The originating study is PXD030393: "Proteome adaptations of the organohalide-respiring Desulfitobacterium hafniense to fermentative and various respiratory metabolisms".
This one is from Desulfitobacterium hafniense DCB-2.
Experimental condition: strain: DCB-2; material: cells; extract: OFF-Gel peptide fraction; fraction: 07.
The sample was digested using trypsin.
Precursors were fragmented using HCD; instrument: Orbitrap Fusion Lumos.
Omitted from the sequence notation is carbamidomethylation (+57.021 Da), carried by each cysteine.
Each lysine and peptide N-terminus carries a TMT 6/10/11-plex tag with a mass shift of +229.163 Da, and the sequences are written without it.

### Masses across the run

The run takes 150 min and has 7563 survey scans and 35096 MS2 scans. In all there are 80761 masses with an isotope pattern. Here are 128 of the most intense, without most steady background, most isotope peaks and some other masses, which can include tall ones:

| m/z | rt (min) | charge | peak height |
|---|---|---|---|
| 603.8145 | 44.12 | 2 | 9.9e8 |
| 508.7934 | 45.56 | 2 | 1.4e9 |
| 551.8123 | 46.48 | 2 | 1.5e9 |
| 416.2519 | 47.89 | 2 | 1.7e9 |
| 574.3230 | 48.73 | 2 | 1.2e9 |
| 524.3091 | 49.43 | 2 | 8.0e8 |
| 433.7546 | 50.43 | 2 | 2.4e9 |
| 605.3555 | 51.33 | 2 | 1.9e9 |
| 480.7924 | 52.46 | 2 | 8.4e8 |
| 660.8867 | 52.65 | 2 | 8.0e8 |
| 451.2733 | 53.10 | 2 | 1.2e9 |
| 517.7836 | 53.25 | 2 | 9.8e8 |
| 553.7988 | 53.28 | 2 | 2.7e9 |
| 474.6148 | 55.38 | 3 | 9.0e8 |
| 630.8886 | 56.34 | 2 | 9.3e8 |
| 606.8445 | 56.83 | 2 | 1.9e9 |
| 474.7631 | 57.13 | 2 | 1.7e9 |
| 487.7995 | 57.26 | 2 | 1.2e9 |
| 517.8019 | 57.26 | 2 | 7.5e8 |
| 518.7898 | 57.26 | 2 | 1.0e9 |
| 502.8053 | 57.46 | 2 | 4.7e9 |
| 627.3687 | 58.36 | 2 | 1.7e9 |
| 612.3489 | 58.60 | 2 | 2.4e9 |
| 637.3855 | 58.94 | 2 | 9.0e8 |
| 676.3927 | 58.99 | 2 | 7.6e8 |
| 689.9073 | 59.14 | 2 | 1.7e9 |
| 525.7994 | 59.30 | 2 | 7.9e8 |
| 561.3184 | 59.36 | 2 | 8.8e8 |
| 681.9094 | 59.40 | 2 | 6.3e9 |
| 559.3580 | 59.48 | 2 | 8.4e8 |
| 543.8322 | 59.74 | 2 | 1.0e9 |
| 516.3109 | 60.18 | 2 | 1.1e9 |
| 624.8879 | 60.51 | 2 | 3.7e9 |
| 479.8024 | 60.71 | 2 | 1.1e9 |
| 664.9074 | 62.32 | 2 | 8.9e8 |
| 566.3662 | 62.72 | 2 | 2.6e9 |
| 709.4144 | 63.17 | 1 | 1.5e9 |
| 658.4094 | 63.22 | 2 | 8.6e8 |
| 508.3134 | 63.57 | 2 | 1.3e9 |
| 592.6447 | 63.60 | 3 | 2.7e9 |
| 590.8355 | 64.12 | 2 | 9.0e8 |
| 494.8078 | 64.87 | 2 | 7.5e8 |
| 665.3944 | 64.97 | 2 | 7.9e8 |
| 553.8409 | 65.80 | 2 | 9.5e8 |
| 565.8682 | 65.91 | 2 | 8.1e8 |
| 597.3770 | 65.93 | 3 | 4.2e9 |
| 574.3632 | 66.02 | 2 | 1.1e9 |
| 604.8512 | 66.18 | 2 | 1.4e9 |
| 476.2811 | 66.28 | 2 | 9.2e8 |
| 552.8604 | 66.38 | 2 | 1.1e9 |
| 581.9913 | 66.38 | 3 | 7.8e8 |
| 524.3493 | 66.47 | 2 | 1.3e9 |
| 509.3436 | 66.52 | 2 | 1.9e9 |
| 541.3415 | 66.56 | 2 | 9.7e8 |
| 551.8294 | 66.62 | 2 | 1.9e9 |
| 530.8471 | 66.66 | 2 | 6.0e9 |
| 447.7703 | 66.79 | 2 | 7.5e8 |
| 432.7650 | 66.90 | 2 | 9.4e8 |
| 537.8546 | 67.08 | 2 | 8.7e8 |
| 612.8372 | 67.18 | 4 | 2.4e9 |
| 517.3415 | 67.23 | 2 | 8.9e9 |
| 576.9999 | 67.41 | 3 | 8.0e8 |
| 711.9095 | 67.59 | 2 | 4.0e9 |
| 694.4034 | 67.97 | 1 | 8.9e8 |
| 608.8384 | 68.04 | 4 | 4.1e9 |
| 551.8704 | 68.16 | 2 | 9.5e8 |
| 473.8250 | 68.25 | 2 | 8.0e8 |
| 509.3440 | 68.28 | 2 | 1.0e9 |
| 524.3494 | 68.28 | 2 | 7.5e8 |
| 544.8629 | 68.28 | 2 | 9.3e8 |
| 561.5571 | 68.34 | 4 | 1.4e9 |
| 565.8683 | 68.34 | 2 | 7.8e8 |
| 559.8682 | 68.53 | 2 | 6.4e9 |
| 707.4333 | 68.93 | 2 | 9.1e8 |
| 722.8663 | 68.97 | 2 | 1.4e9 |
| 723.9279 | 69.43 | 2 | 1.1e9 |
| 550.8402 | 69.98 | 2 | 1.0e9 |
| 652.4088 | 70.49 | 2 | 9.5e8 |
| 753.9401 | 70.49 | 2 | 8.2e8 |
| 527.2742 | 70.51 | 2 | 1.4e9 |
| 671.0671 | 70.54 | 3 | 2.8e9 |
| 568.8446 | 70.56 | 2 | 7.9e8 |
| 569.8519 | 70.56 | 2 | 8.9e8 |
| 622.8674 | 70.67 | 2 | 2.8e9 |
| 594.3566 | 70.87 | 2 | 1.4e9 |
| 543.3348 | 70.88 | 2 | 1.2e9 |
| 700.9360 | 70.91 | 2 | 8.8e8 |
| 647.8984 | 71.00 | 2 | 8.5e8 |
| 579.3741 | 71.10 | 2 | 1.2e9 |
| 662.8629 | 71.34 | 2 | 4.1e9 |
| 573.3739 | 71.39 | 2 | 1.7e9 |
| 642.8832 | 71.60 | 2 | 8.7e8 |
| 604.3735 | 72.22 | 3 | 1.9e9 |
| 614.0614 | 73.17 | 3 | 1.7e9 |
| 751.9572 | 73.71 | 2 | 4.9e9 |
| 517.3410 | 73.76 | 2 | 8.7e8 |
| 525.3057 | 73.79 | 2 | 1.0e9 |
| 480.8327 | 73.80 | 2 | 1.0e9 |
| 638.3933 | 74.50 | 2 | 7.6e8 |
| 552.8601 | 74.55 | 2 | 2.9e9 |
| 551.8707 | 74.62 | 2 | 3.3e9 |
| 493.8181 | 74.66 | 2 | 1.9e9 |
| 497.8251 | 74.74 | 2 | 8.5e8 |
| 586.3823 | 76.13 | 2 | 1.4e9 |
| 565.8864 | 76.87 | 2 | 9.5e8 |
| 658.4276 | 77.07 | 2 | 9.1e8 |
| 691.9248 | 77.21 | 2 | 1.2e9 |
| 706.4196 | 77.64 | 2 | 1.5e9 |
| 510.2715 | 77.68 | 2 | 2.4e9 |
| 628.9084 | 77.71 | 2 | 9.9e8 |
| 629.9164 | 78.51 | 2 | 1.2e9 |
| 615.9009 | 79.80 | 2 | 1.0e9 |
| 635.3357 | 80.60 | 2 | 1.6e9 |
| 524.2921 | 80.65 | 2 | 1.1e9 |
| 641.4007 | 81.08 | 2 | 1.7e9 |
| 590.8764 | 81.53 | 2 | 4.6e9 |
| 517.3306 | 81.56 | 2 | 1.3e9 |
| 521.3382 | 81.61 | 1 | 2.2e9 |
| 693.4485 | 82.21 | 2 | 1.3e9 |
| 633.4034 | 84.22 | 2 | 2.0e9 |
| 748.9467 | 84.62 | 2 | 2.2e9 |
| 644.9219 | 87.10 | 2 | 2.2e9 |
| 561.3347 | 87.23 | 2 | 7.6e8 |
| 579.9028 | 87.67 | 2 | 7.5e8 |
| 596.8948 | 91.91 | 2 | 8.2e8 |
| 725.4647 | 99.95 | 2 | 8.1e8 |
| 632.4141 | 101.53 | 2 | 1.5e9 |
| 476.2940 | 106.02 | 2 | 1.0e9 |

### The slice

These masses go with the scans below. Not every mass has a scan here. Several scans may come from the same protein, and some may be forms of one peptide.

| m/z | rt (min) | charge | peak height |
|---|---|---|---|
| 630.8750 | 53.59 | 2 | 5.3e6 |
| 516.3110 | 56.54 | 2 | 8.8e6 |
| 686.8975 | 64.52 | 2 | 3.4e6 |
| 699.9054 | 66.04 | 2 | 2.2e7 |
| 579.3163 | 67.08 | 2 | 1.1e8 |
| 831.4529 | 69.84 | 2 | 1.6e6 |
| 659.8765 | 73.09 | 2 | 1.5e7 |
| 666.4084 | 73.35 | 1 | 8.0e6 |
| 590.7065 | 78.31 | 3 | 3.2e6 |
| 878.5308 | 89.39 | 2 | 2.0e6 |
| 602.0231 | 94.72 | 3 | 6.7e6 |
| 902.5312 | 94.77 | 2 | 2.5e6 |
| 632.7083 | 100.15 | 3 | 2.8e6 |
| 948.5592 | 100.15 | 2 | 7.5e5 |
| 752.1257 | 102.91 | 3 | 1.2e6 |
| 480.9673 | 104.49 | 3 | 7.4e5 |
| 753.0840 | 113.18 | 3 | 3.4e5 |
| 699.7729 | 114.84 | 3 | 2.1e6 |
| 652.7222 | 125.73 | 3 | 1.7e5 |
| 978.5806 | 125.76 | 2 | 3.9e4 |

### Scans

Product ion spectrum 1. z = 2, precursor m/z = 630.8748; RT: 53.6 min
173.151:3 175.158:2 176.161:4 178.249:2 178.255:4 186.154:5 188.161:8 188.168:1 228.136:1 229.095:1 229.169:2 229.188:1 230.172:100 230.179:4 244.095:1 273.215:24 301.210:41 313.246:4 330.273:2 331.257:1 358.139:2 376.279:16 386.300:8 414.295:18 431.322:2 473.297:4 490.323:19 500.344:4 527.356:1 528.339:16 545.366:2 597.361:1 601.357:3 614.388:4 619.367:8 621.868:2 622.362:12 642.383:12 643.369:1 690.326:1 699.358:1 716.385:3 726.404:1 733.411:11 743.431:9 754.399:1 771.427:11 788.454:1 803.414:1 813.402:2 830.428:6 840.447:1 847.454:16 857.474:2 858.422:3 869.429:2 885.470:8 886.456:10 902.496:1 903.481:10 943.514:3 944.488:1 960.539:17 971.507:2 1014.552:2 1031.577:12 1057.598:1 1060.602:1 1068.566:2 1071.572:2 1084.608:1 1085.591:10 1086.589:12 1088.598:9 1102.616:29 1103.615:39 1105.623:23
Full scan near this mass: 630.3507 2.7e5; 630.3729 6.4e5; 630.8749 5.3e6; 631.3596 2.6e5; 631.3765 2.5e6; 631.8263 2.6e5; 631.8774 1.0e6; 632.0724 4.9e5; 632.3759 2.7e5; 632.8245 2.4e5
Call: ALNNENK (firm, 99%)
Peaks accounted for:
230.172  whole tag
301.210  b1
273.215  a1
490.323  y2
414.295  b2
960.539  y6
376.279  y1
528.339  b3
847.454  y5
642.383  b4
622.362  prec-NH3²⁺
771.427  b5
733.411  y4
743.431  a5
619.367  y3
885.470  b6
386.300  a2
830.428  y5-NH3
614.388  a4
500.344  a3
473.297  y2-NH3
943.514  y6-NH3
601.357  y3-H2O
716.385  y4-NH3
621.868  prec-H2O²⁺
857.474  a6
358.139  internal NNE
228.136  internal LN
244.095  internal NE
754.399  b5-NH3
229.095  internal NN

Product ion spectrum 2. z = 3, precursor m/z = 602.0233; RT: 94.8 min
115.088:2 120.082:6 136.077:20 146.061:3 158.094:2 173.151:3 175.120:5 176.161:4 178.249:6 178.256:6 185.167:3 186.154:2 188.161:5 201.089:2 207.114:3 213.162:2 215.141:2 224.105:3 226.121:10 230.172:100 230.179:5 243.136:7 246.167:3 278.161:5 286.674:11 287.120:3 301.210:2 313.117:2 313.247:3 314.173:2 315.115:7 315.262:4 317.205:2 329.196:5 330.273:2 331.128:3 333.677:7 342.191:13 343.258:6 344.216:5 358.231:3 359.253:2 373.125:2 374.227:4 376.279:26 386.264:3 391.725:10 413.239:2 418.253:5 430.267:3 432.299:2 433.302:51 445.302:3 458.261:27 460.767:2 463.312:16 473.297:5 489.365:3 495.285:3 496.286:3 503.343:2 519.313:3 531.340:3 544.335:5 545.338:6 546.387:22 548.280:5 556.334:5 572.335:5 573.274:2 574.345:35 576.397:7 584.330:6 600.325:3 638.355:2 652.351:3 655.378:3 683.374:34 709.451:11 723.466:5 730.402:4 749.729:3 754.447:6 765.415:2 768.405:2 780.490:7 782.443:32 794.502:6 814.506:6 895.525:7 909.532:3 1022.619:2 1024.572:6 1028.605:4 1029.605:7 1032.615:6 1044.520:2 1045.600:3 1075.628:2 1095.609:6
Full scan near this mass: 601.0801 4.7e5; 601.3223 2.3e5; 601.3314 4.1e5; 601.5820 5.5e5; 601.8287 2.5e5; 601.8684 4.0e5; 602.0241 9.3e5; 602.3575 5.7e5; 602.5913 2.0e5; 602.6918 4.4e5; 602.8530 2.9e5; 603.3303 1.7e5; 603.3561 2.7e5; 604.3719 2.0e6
Call: NNPQVIEAYLGK (firm, 99%)
Peaks accounted for:
230.172  whole tag
433.302  y2
683.374  b4
782.443  b5
458.261  b2
376.279  y1
546.387  y3
136.077  imm(Y)
709.451  y4
895.525  b6
780.490  y5
1024.572  b7
1095.609  b8
754.447  a5
344.216  b1
655.378  a4
430.267  a2
909.532  y6
765.415  b5-NH3
359.253  y1-NH3
314.173  internal IEA
638.355  internal PQVIEA
1022.619  y7

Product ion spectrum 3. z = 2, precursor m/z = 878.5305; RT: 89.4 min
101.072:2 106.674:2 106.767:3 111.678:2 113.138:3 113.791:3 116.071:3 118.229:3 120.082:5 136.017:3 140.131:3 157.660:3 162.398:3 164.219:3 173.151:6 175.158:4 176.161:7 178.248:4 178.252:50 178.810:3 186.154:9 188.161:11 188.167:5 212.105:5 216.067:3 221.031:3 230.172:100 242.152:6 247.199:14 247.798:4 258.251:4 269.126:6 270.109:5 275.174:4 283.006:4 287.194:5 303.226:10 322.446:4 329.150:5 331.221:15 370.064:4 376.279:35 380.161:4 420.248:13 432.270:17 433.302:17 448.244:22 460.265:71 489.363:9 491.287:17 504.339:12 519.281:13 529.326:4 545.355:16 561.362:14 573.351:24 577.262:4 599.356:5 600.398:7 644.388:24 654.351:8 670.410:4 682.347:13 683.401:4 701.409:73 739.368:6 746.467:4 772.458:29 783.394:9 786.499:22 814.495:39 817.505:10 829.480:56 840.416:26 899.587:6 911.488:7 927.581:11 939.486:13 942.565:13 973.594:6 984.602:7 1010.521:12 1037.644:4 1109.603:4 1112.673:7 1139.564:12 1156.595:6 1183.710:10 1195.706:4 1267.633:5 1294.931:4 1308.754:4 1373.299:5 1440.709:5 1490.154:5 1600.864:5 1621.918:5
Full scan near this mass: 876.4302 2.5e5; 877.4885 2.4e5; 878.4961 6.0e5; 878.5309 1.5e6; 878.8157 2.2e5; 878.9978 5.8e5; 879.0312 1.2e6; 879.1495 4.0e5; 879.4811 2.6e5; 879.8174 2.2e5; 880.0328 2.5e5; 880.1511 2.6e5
Call: TEIAGLIGPNGAGK (firm, 99%)
Peaks accounted for:
230.172  whole tag
701.409  b5
460.265  b2
829.480  y7
814.495  b6
376.279  y1
772.458  y6
573.351  b3
644.388  b4
786.499  a6
433.302  y2
432.270  a2
545.355  a3
331.221  b1
561.362  y4
942.565  y8
504.339  y3
927.581  b7
1183.710  y11
303.226  a1
1112.673  y10
984.602  b8
269.126  internal GPN
899.587  a7
242.152  internal IAG
212.105  internal PN
1195.706  b10
683.401  b5-H2O

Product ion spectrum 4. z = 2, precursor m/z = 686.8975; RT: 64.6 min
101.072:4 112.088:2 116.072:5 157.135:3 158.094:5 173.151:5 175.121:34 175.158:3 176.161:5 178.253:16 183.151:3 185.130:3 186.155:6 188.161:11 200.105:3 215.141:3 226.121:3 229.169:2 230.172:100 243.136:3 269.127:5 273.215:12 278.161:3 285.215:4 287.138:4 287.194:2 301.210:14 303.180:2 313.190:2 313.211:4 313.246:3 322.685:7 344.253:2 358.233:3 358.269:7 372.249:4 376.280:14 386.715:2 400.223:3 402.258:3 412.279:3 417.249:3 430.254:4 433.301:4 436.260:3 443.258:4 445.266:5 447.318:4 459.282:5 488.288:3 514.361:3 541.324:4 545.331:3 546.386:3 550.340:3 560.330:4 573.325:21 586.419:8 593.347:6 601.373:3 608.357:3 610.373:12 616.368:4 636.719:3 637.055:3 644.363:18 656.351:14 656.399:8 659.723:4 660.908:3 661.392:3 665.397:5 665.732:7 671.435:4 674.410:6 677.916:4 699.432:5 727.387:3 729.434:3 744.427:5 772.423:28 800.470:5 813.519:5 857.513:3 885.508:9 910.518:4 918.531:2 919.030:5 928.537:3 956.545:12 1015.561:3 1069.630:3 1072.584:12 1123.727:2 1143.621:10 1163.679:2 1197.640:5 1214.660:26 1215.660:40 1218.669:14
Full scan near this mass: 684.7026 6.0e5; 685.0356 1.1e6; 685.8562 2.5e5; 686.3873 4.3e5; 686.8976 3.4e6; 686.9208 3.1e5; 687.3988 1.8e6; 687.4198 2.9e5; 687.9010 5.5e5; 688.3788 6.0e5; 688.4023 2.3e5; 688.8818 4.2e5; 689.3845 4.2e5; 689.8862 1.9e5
Call: AGSQAQLALER (firm, 99%)
Peaks accounted for:
230.172  whole tag
175.121  y1
772.423  b6
573.325  b4
644.363  b5
301.210  b1
956.545  b8
273.215  a1
1072.584  y10
885.508  b7
445.266  b3
158.094  y1-NH3
744.427  a6
800.470  y7
910.518  y8-H2O
616.368  a5
101.072  imm(Q)
287.138  y2-NH3
358.233  b2
928.537  y8
601.373  y5
1069.630  b9
1015.561  y9
488.288  y4
857.513  a7
545.331  a4
729.434  y6
400.223  y3-NH3
417.249  y3
112.088  imm(R-NH3)
313.190  internal AQL

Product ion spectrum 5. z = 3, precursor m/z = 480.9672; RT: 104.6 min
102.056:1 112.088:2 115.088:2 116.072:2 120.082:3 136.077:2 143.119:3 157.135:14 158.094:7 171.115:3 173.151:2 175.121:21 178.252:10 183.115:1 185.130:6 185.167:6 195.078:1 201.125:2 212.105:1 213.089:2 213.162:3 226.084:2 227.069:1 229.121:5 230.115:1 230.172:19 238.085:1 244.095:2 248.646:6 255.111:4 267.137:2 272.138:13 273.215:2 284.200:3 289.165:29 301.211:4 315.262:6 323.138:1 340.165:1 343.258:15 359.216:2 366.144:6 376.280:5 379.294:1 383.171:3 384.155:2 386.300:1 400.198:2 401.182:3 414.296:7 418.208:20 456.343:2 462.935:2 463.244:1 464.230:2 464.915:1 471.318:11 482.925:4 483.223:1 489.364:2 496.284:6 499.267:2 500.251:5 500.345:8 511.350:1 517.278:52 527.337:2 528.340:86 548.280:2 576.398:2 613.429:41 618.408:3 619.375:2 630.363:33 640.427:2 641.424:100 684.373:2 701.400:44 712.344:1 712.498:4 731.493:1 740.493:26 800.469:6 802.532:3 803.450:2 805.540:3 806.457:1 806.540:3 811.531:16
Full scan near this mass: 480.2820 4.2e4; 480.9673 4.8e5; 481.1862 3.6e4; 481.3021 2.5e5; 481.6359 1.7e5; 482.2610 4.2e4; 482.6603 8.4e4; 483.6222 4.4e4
Call: LAGGLVAIVENR (firm, 99%)
Peaks accounted for:
641.424  b5
528.340  b4
517.278  y4
701.400  y6
613.429  a5
630.363  y5
289.165  y2
740.493  b6
175.121  y1
418.208  y3
230.172  whole tag
811.531  b7
343.258  b1
157.135  internal AI-CO
272.138  y2-NH3
471.318  b3
500.345  a4
414.296  b2
158.094  y1-NH3
185.130  internal AI
315.262  a1
185.167  internal LV-CO
800.469  y7
500.251  y4-NH3
229.121  internal VE
712.498  a6
401.182  y3-NH3
143.119  internal GL-CO
284.200  internal LVA
171.115  internal GL
213.162  internal LV
201.125  internal VE-CO
684.373  y6-NH3
226.084  internal EN-H2O
499.267  y4-H2O
400.198  y3-H2O
112.088  imm(R-NH3)
244.095  internal EN
386.300  a2
102.056  imm(E)

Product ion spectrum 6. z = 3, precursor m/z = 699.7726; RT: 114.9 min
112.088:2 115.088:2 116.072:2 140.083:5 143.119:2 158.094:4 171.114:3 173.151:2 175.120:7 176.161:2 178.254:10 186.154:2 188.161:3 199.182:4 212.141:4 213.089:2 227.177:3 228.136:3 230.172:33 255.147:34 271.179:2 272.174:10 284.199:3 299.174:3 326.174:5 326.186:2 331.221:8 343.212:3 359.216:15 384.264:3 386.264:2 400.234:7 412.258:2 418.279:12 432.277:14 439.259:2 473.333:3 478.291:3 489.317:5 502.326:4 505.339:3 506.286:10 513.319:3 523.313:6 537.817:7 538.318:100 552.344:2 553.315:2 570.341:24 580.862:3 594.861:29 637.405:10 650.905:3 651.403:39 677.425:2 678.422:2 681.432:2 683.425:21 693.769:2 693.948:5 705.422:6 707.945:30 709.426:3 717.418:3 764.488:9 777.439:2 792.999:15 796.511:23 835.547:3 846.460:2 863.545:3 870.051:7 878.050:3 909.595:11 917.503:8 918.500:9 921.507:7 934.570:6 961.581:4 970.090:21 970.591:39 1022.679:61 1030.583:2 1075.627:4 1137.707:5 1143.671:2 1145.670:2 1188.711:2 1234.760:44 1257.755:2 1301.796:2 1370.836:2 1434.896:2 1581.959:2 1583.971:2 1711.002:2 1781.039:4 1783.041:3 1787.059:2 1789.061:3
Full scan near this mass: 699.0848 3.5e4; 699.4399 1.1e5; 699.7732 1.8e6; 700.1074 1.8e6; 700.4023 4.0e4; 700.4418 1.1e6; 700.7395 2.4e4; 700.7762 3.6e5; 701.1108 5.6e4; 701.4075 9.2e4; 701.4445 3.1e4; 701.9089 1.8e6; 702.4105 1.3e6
Call: EFKPDLLLIGLGAPR (firm, 99%)
Peaks accounted for:
538.318  b5²⁺
1022.679  y10
1234.760  y12
651.403  b7²⁺
255.147  y2-NH3
230.172  whole tag
707.945  b8²⁺
594.861  b6²⁺
570.341  y6
796.511  y8
683.425  y7
359.216  b1
792.999  b10²⁺
432.277  b3²⁺
909.595  y9
272.174  y2
506.286  b2
764.488  b9²⁺
331.221  a1
175.120  y1
400.234  y4
870.051  y14²⁺
1137.707  y11
326.174  internal PDL
158.094  y1-NH3
1075.627  b5
199.182  internal LL-CO
228.136  internal GLG
878.050  b12²⁺
513.319  y5
478.291  a2
227.177  internal LL
863.545  b3
299.174  internal GLGA
835.547  a3
171.114  internal IG
284.199  internal LIG
343.212  y3
717.418  internal FKPD
505.339  internal FK
439.259  internal PDLL
693.769  prec-H2O³⁺
213.089  internal PD
1301.796  b7
326.186  y3-NH3
552.344  internal PDLLL
553.315  y6-NH3
412.258  y12³⁺
1188.711  b6
112.088  imm(R-NH3)
143.119  internal IG-CO

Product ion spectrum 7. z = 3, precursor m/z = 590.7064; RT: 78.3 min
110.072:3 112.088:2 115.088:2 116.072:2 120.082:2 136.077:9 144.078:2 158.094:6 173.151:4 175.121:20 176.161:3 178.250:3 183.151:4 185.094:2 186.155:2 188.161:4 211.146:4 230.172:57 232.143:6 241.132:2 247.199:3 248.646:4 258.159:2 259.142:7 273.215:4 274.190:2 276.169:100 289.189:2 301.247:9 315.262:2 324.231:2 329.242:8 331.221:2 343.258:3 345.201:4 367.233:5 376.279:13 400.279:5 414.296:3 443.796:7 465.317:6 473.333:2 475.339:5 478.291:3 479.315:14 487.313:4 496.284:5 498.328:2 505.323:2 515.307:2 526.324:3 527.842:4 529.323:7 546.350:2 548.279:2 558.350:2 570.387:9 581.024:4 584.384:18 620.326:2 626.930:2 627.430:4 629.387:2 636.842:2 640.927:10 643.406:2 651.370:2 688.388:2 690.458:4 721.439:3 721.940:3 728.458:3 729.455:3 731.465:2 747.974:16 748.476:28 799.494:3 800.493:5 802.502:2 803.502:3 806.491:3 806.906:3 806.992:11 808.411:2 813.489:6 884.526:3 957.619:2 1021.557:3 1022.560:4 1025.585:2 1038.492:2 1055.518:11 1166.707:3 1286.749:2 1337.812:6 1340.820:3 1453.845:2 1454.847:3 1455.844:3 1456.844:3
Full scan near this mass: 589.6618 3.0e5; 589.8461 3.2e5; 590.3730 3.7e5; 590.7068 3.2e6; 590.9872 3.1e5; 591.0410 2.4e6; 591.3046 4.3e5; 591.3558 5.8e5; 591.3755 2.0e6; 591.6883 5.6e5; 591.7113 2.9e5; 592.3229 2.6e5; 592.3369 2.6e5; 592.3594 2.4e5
Call: VAEKAPLIVDTR (firm, 99%)
Peaks accounted for:
276.169  y2
230.172  whole tag
748.476  b10²⁺ M+1
175.121  y1
584.384  b7²⁺
747.974  b10²⁺
479.315  b5²⁺
640.927  b8²⁺
301.247  a1
329.242  b1
443.796  b4²⁺
259.142  y2-NH3
529.323  b3
813.489  y7
158.094  y1-NH3
400.279  b2
183.151  internal PL-CO
690.458  b9²⁺
527.842  b6²⁺
211.146  internal PL
487.313  internal EK
721.940  y11²⁺ M+1
721.439  y11²⁺
884.526  y8
324.231  internal PLI
957.619  b5
258.159  y2-H2O
558.350  internal AEK
112.088  imm(R-NH3)
629.387  internal AEKA

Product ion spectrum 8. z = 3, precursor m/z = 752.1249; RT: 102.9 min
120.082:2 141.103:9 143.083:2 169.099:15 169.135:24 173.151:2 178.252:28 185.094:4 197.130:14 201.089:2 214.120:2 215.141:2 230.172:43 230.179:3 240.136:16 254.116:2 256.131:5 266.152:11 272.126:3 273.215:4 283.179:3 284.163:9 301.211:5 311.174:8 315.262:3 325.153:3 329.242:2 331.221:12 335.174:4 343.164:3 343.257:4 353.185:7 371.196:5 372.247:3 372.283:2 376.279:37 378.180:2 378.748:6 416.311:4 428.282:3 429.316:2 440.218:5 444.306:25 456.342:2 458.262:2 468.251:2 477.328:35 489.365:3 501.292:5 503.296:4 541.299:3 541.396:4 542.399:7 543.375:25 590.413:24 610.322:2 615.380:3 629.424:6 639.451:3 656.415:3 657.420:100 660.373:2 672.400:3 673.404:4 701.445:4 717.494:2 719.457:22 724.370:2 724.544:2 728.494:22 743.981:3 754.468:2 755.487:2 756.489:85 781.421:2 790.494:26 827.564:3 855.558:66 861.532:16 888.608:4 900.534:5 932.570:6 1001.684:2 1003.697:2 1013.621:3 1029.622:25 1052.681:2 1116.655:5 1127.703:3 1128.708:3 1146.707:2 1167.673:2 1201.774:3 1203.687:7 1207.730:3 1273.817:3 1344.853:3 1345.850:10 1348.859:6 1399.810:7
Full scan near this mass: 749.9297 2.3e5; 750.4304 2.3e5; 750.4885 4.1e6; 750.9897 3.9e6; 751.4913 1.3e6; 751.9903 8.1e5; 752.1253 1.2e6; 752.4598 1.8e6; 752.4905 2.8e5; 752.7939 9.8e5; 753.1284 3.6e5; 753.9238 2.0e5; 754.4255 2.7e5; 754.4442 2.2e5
Call: TIVNVVPVSSPAAAELTK (firm, 99%)
Peaks accounted for:
657.420  b4
756.489  b5
855.558  b6
230.172  whole tag
376.279  y1
477.328  y2
790.494  y5
543.375  b3
444.306  b2
1029.622  y8
590.413  y3
169.135  internal VP-CO
728.494  a5
719.457  y4
240.136  internal PAA
861.532  y6
169.099  internal PA
197.130  internal VP
331.221  b1
266.152  internal PVS-H2O
284.163  internal PVS
141.103  internal PA-CO
311.174  internal PAAA
1203.687  y10
1399.810  y12
629.424  a4
932.570  y7
440.218  internal PAAAE
256.131  internal SPA
1116.655  y9
371.196  internal PVSS
416.311  a2
701.445  y4-H2O
185.094  internal SP
827.564  a6
272.126  internal SSP
1207.730  b10-H2O
343.164  internal SSPA
214.120  internal VN
201.089  internal AE
143.083  internal AA
215.141  internal LT
468.251  internal PVSSP
254.116  internal SSP-H2O

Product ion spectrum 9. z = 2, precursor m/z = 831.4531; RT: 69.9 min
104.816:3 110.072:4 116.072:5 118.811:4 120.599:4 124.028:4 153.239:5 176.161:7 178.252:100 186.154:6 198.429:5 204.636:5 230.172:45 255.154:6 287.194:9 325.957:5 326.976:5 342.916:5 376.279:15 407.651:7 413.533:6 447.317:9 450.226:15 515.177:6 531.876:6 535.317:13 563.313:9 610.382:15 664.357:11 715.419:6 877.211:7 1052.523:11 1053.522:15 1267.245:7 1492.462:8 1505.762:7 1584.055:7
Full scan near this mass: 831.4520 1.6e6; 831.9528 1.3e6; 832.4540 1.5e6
Call: GM[Dioxidation]ITATTDYAK (good, 90%)
Peaks accounted for:
230.172  whole tag
450.226  b2
376.279  y1
610.382  y3
535.317  a3
664.357  b4
1052.523  b8
287.194  b1
447.317  y2
563.313  b3

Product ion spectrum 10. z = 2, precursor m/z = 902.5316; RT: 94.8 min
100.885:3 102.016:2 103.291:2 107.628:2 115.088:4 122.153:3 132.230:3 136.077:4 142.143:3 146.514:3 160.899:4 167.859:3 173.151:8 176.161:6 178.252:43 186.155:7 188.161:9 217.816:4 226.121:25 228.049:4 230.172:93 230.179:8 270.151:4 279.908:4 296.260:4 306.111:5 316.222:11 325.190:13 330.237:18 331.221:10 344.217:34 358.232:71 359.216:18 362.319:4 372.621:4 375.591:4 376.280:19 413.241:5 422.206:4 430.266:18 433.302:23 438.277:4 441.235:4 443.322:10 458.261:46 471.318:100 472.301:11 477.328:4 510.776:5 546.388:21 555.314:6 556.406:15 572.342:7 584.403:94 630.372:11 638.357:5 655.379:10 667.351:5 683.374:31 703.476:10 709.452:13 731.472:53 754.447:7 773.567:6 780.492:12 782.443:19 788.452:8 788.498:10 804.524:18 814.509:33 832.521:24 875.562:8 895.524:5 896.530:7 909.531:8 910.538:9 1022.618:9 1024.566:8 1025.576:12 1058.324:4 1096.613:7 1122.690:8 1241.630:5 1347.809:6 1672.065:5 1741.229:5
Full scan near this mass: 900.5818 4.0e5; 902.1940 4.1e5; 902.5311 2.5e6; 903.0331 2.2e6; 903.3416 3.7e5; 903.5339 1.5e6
The same neutral mass as scan 2, at another charge and at about the same time. The peaks in common include scan 2's b7, y1, y2, y3, y4, y5, y6 and y7.
Call: NNPQVIEAYLGK (firm, 99%)
Peaks accounted for:
230.172  whole tag
458.261  b2
344.217  b1
683.374  b4
433.302  y2
546.388  y3
782.443  b5
376.280  y1
430.266  a2
709.452  y4
325.190  internal PQV
780.492  y5
316.222  a1
655.379  a4
1022.618  y7
910.538  y6 M+1
1024.566  b7
909.531  y6
754.447  a5
555.314  b3
895.524  b6
638.357  internal PQVIEA
413.241  internal VIEA
438.277  internal PQVI
441.235  b2-NH3
136.077  imm(Y)

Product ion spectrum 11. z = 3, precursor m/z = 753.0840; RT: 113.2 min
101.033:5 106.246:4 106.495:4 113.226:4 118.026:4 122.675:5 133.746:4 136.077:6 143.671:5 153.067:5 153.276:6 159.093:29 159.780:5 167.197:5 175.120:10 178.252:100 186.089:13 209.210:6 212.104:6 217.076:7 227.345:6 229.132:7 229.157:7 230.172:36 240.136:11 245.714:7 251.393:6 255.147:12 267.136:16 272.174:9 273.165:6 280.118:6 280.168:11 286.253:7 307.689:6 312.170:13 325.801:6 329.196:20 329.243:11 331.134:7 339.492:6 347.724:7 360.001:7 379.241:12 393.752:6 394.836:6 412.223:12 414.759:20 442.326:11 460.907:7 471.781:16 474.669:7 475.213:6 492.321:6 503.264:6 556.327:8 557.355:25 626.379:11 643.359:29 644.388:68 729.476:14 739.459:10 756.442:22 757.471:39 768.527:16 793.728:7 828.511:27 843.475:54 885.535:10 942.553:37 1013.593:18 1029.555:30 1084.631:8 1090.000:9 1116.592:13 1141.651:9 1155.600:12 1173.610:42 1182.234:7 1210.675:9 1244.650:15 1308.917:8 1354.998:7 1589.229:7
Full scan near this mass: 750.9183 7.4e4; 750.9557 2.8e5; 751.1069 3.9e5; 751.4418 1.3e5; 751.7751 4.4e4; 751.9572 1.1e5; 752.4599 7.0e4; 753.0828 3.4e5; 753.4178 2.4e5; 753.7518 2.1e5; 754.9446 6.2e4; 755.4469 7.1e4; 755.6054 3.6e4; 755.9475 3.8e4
Call: VLDSIAGGAAGSWSLSNLGPR (firm, 99%)
Peaks accounted for:
644.388  b4
843.475  y8
1173.610  y11
757.471  b5
942.553  b8
230.172  whole tag
1029.555  y9
643.359  y6
159.093  imm(W)
828.511  b6
557.355  b3
756.442  y7
329.196  y3
1013.593  b9
1244.650  y12
729.476  a5
312.170  y3-NH3
186.089  internal AGG
1116.592  y10
255.147  y2-NH3
1155.600  y11-H2O
626.379  b4-H2O
329.243  b1
442.326  b2
885.535  b7
175.120  y1
739.459  b5-H2O
272.174  y2
1210.675  b12-H2O
1141.651  b11
556.327  y5
1084.631  b10

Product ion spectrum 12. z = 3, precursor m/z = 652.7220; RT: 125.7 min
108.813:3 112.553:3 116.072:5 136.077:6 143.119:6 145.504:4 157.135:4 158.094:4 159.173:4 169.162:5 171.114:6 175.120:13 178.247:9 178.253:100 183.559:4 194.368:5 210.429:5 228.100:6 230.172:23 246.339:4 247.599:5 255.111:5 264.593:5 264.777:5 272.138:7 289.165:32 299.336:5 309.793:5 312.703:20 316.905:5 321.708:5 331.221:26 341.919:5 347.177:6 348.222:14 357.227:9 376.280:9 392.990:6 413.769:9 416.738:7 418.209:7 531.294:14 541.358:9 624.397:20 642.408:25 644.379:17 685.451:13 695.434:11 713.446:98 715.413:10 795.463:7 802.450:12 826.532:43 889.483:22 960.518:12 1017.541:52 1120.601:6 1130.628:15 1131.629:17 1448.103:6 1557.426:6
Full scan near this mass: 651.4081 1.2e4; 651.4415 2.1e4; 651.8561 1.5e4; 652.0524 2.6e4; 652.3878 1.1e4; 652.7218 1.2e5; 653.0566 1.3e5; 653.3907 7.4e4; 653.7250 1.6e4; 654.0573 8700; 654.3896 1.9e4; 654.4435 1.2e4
Call: TPLTAILGASSALLENR (firm, 99%)
Peaks accounted for:
713.446  b5
1017.541  y10
826.532  b6
289.165  y2
331.221  b1
642.408  b4
230.172  whole tag
889.483  y8
624.397  b4-H2O
1131.629  y11 M+1
644.379  y5
1130.628  y11
531.294  y4
175.120  y1
685.451  a5
960.518  y9
802.450  y7
695.434  b5-H2O
715.413  y6
541.358  b3
418.209  y3
272.138  y2-NH3
143.119  internal LG-CO
171.114  internal LG
158.094  y1-NH3

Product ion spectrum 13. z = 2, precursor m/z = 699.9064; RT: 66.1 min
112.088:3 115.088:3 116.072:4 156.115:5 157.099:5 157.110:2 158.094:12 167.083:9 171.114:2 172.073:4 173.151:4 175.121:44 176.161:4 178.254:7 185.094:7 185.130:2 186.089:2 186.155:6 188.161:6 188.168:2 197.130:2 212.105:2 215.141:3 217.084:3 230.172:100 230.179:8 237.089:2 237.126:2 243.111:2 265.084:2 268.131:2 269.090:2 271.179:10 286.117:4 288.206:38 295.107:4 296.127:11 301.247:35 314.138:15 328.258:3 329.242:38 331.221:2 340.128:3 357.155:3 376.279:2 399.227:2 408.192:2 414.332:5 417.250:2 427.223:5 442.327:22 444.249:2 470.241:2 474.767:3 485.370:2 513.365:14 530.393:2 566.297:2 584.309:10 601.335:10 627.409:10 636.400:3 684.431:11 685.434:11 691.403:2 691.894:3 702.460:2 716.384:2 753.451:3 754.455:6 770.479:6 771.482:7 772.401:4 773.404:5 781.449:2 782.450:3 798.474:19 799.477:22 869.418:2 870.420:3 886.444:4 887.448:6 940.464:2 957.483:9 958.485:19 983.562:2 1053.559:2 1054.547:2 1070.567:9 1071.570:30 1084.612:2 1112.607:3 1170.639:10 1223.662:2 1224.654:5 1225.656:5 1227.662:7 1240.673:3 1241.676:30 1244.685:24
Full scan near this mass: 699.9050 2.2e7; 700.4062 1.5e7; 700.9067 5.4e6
Call: VIANGNPSEIR (firm, 99%)
Peaks accounted for:
230.172  whole tag
175.121  y1
329.242  b1
288.206  y2
301.247  a1
442.327  b2
798.474  b6
314.138  internal PSE
513.365  b3
158.094  y1-NH3
684.431  b5
296.127  internal PSE-H2O
271.179  y2-NH3
627.409  b4
584.309  y5-NH3
601.335  y5
1070.567  y10
957.483  y9
770.479  a6
414.332  a2
427.223  internal PSEI
772.401  y7
886.444  y8
286.117  internal NGN
357.155  internal ANGN
112.088  imm(R-NH3)
869.418  y8-NH3
470.241  y9-H2O²⁺
940.464  y9-NH3
417.250  y3
157.110  y1-H2O
243.111  internal ANG
485.370  a3
781.449  b6-NH3

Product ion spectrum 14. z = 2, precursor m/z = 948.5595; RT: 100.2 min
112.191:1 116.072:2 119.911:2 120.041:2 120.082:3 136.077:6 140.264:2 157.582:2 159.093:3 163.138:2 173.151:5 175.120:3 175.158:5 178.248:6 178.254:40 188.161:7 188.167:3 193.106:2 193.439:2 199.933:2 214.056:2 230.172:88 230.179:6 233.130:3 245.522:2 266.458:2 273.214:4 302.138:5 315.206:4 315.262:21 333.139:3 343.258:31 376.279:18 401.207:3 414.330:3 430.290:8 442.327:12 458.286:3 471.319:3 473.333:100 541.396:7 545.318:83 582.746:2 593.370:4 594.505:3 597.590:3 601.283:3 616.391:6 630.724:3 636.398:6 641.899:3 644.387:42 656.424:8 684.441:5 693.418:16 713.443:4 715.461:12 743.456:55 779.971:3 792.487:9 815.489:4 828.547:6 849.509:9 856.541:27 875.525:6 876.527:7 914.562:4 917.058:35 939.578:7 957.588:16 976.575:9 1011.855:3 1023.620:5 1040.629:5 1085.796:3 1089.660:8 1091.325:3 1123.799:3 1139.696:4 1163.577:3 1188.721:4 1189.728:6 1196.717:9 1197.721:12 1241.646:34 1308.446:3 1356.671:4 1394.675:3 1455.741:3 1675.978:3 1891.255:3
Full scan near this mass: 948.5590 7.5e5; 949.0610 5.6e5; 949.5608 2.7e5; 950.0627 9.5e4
Call: LSDVVITM[Oxidation]VGYPK (firm, 99%)
Peaks accounted for:
473.333  y2
230.172  whole tag
545.318  b3
743.456  b5
644.387  b4
343.258  b1
856.541  b6
315.262  a1
376.279  y1
957.588  b7
693.418  y4
1197.721  b10-CH4SO M+1
715.461  a5
976.575  y7-CH4SO
792.487  y5
1196.717  b10-CH4SO
1089.660  y8-CH4SO
430.290  b2
939.578  b7-H2O
876.527  y6-CH4SO M+1
875.525  y6-CH4SO
136.077  imm(Y)
616.391  a4
636.398  y3
828.547  a6
302.138  internal SDV
1040.629  b8-CH4SO
1139.696  b9-CH4SO
401.207  internal SDVV

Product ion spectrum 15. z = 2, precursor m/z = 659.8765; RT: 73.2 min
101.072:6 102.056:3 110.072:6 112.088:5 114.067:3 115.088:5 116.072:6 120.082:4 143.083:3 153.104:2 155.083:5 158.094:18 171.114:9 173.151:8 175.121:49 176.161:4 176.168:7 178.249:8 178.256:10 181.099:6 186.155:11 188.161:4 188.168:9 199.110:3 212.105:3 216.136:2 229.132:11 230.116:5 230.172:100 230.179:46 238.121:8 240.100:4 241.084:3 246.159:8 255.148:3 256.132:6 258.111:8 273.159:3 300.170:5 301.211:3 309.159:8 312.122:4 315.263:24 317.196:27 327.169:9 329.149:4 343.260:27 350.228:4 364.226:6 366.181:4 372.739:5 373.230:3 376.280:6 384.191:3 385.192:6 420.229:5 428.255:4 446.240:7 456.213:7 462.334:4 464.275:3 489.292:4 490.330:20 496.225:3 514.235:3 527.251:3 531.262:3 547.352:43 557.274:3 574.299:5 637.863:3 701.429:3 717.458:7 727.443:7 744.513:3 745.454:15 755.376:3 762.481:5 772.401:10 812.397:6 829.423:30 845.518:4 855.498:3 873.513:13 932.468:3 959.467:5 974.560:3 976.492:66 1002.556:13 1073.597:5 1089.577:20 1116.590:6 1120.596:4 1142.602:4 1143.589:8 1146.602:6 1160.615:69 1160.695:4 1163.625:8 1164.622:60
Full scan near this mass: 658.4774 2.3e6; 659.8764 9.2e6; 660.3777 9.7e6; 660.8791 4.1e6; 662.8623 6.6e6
Call: IFGPTQEAAR (firm, 99%)
Peaks accounted for:
230.172  whole tag
976.492  y9
175.121  y1
547.352  b3
829.423  y8
317.196  y3
343.260  b1
315.263  a1
490.330  b2
158.094  y1-NH3
745.454  b5
873.513  b6
1002.556  b7
229.132  y2-NH3
772.401  y7
327.169  internal PTQ
171.114  internal PT-CO
258.111  internal QE
246.159  y2
238.121  internal GPT-H2O
309.159  internal PTQ-H2O
727.443  b5-H2O
717.458  a5
446.240  y4
456.213  internal PTQE
181.099  internal PT-H2O
812.397  y8-NH3
256.132  internal GPT
101.072  imm(Q)
112.088  imm(R-NH3)
959.467  y9-NH3
1073.597  b8
574.299  y5
115.088  internal AA-CO
300.170  y3-NH3
155.083  internal GP
230.116  internal TQ
462.334  a2
845.518  a6
120.082  imm(F)
329.149  internal QEA
240.100  internal QE-H2O
102.056  imm(E)
557.274  y5-NH3
527.251  internal PTQEA
384.191  internal GPTQ
212.105  internal TQ-H2O
974.560  a7
143.083  internal AA
199.110  internal PT
755.376  y7-NH3
855.498  b6-H2O

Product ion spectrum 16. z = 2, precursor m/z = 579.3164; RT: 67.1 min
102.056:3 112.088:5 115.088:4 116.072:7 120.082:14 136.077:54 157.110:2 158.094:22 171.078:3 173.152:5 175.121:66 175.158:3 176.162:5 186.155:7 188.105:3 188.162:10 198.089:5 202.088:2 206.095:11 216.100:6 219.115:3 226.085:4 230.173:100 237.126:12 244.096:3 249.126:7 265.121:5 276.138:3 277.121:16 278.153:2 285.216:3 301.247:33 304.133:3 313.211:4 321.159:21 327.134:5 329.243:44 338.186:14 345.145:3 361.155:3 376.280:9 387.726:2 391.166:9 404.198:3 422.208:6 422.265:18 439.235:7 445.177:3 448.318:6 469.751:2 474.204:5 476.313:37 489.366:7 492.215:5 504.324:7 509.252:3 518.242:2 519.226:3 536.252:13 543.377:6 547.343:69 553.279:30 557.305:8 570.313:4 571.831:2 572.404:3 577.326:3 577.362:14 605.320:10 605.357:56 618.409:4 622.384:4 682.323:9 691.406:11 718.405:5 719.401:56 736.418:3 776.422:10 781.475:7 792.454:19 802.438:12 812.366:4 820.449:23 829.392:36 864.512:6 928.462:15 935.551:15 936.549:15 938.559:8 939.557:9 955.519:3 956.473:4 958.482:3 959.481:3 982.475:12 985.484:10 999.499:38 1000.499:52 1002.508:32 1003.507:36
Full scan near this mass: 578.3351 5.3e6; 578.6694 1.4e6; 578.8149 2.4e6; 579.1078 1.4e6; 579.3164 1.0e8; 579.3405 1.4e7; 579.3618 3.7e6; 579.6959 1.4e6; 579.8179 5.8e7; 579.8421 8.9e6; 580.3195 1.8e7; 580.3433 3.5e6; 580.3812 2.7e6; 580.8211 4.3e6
Call: VFENTYR (firm, 99%)
Peaks accounted for:
230.173  whole tag
175.121  y1
719.401  b4
605.357  b3
136.077  imm(Y)
329.243  b1
476.313  b2
829.392  y6
301.247  a1
553.279  y4
820.449  b5
158.094  y1-NH3
321.159  y2-NH3
792.454  a5
277.121  internal FE
338.186  y2
577.362  a3
120.082  imm(F)
536.252  y4-NH3
237.126  internal TY-CO
802.438  b5-H2O
691.406  a4
682.323  y5
391.166  internal FEN
249.126  internal FE-CO
439.235  y3
448.318  a2
216.100  internal NT
422.208  y3-NH3
198.089  internal NT-H2O
327.134  internal ENT-H2O
265.121  internal TY
112.088  imm(R-NH3)
492.215  internal FENT
812.366  y6-NH3
570.313  prec-H2O²⁺
226.085  internal EN-H2O
244.096  internal EN
188.105  internal NT-CO
345.145  internal ENT
102.056  imm(E)
157.110  y1-H2O

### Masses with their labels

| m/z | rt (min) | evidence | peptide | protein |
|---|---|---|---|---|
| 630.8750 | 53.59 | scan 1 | ALNNENK | Nucleotide sugar dehydrogenase (B8FWK7) |
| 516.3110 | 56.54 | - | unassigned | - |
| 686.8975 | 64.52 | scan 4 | AGSQAQLALER | histidine kinase (B8FXM5) |
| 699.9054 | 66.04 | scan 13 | VIANGNPSEIR | ABC transporter related (B8G0I1) |
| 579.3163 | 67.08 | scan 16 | VFENTYR | Nucleotide sugar dehydrogenase (B8FWK7) |
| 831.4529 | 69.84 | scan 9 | GM[Dioxidation]ITATTDYAK | Nucleotide sugar dehydrogenase (B8FWK7) |
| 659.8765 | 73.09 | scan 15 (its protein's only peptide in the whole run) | IFGPTQEAAR | purD (rests on one peptide) |
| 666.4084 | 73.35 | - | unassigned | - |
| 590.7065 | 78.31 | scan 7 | VAEKAPLIVDTR | Nucleotide sugar dehydrogenase (B8FWK7) |
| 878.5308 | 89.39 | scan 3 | TEIAGLIGPNGAGK | ABC transporter related (B8G0I1) |
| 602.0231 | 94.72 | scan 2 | NNPQVIEAYLGK | ABC transporter related (B8G0I1) |
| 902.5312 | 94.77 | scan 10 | NNPQVIEAYLGK | ABC transporter related (B8G0I1) |
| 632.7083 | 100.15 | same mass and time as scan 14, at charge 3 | LSDVVITM[Oxidation]VGYPK | 6-phosphogluconate dehydrogenase NAD-binding (B8G256) |
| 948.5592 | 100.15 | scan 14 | LSDVVITM[Oxidation]VGYPK | 6-phosphogluconate dehydrogenase NAD-binding (B8G256) |
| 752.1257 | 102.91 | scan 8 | TIVNVVPVSSPAAAELTK | Nucleotide sugar dehydrogenase (B8FWK7) |
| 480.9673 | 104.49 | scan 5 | LAGGLVAIVENR | der |
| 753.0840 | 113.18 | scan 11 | VLDSIAGGAAGSWSLSNLGPR | 6-phosphogluconate dehydrogenase NAD-binding (B8G256) |
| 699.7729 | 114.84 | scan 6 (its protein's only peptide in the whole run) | EFKPDLLLIGLGAPR | N-acetylglucosaminyldiphosphoundecaprenol N-acetyl-beta-D-mannosaminyltransferase (B8FZ05) (rests on one peptide) |
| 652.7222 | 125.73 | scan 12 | TPLTAILGASSALLENR | histidine kinase (B8FXM5) |
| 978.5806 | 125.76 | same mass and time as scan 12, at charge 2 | TPLTAILGASSALLENR | histidine kinase (B8FXM5) |

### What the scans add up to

- Scans 1, 7, 8, 9 and 16: 5 peptides of Nucleotide sugar dehydrogenase (Dhaf_4504, B8FWK7). These scans cover residues 87-97, 213-237, 328-334 and 424-435 of its 451 residues.
- Scans 2, 3, 10 and 13: 3 peptides of ABC transporter related (Dhaf_4923, B8G0I1). These scans cover residues 37-50 and 238-260 of its 264 residues.
- Scans 4 and 12: 2 peptides of histidine kinase (Dhaf_4625, B8FXM5). These scans cover residues 106-116 and 290-306 of its 505 residues.
- Scans 11 and 14: 2 peptides of 6-phosphogluconate dehydrogenase NAD-binding (Dhaf_1318, B8G256). These scans cover residues 61-73 and 206-226 of its 291 residues.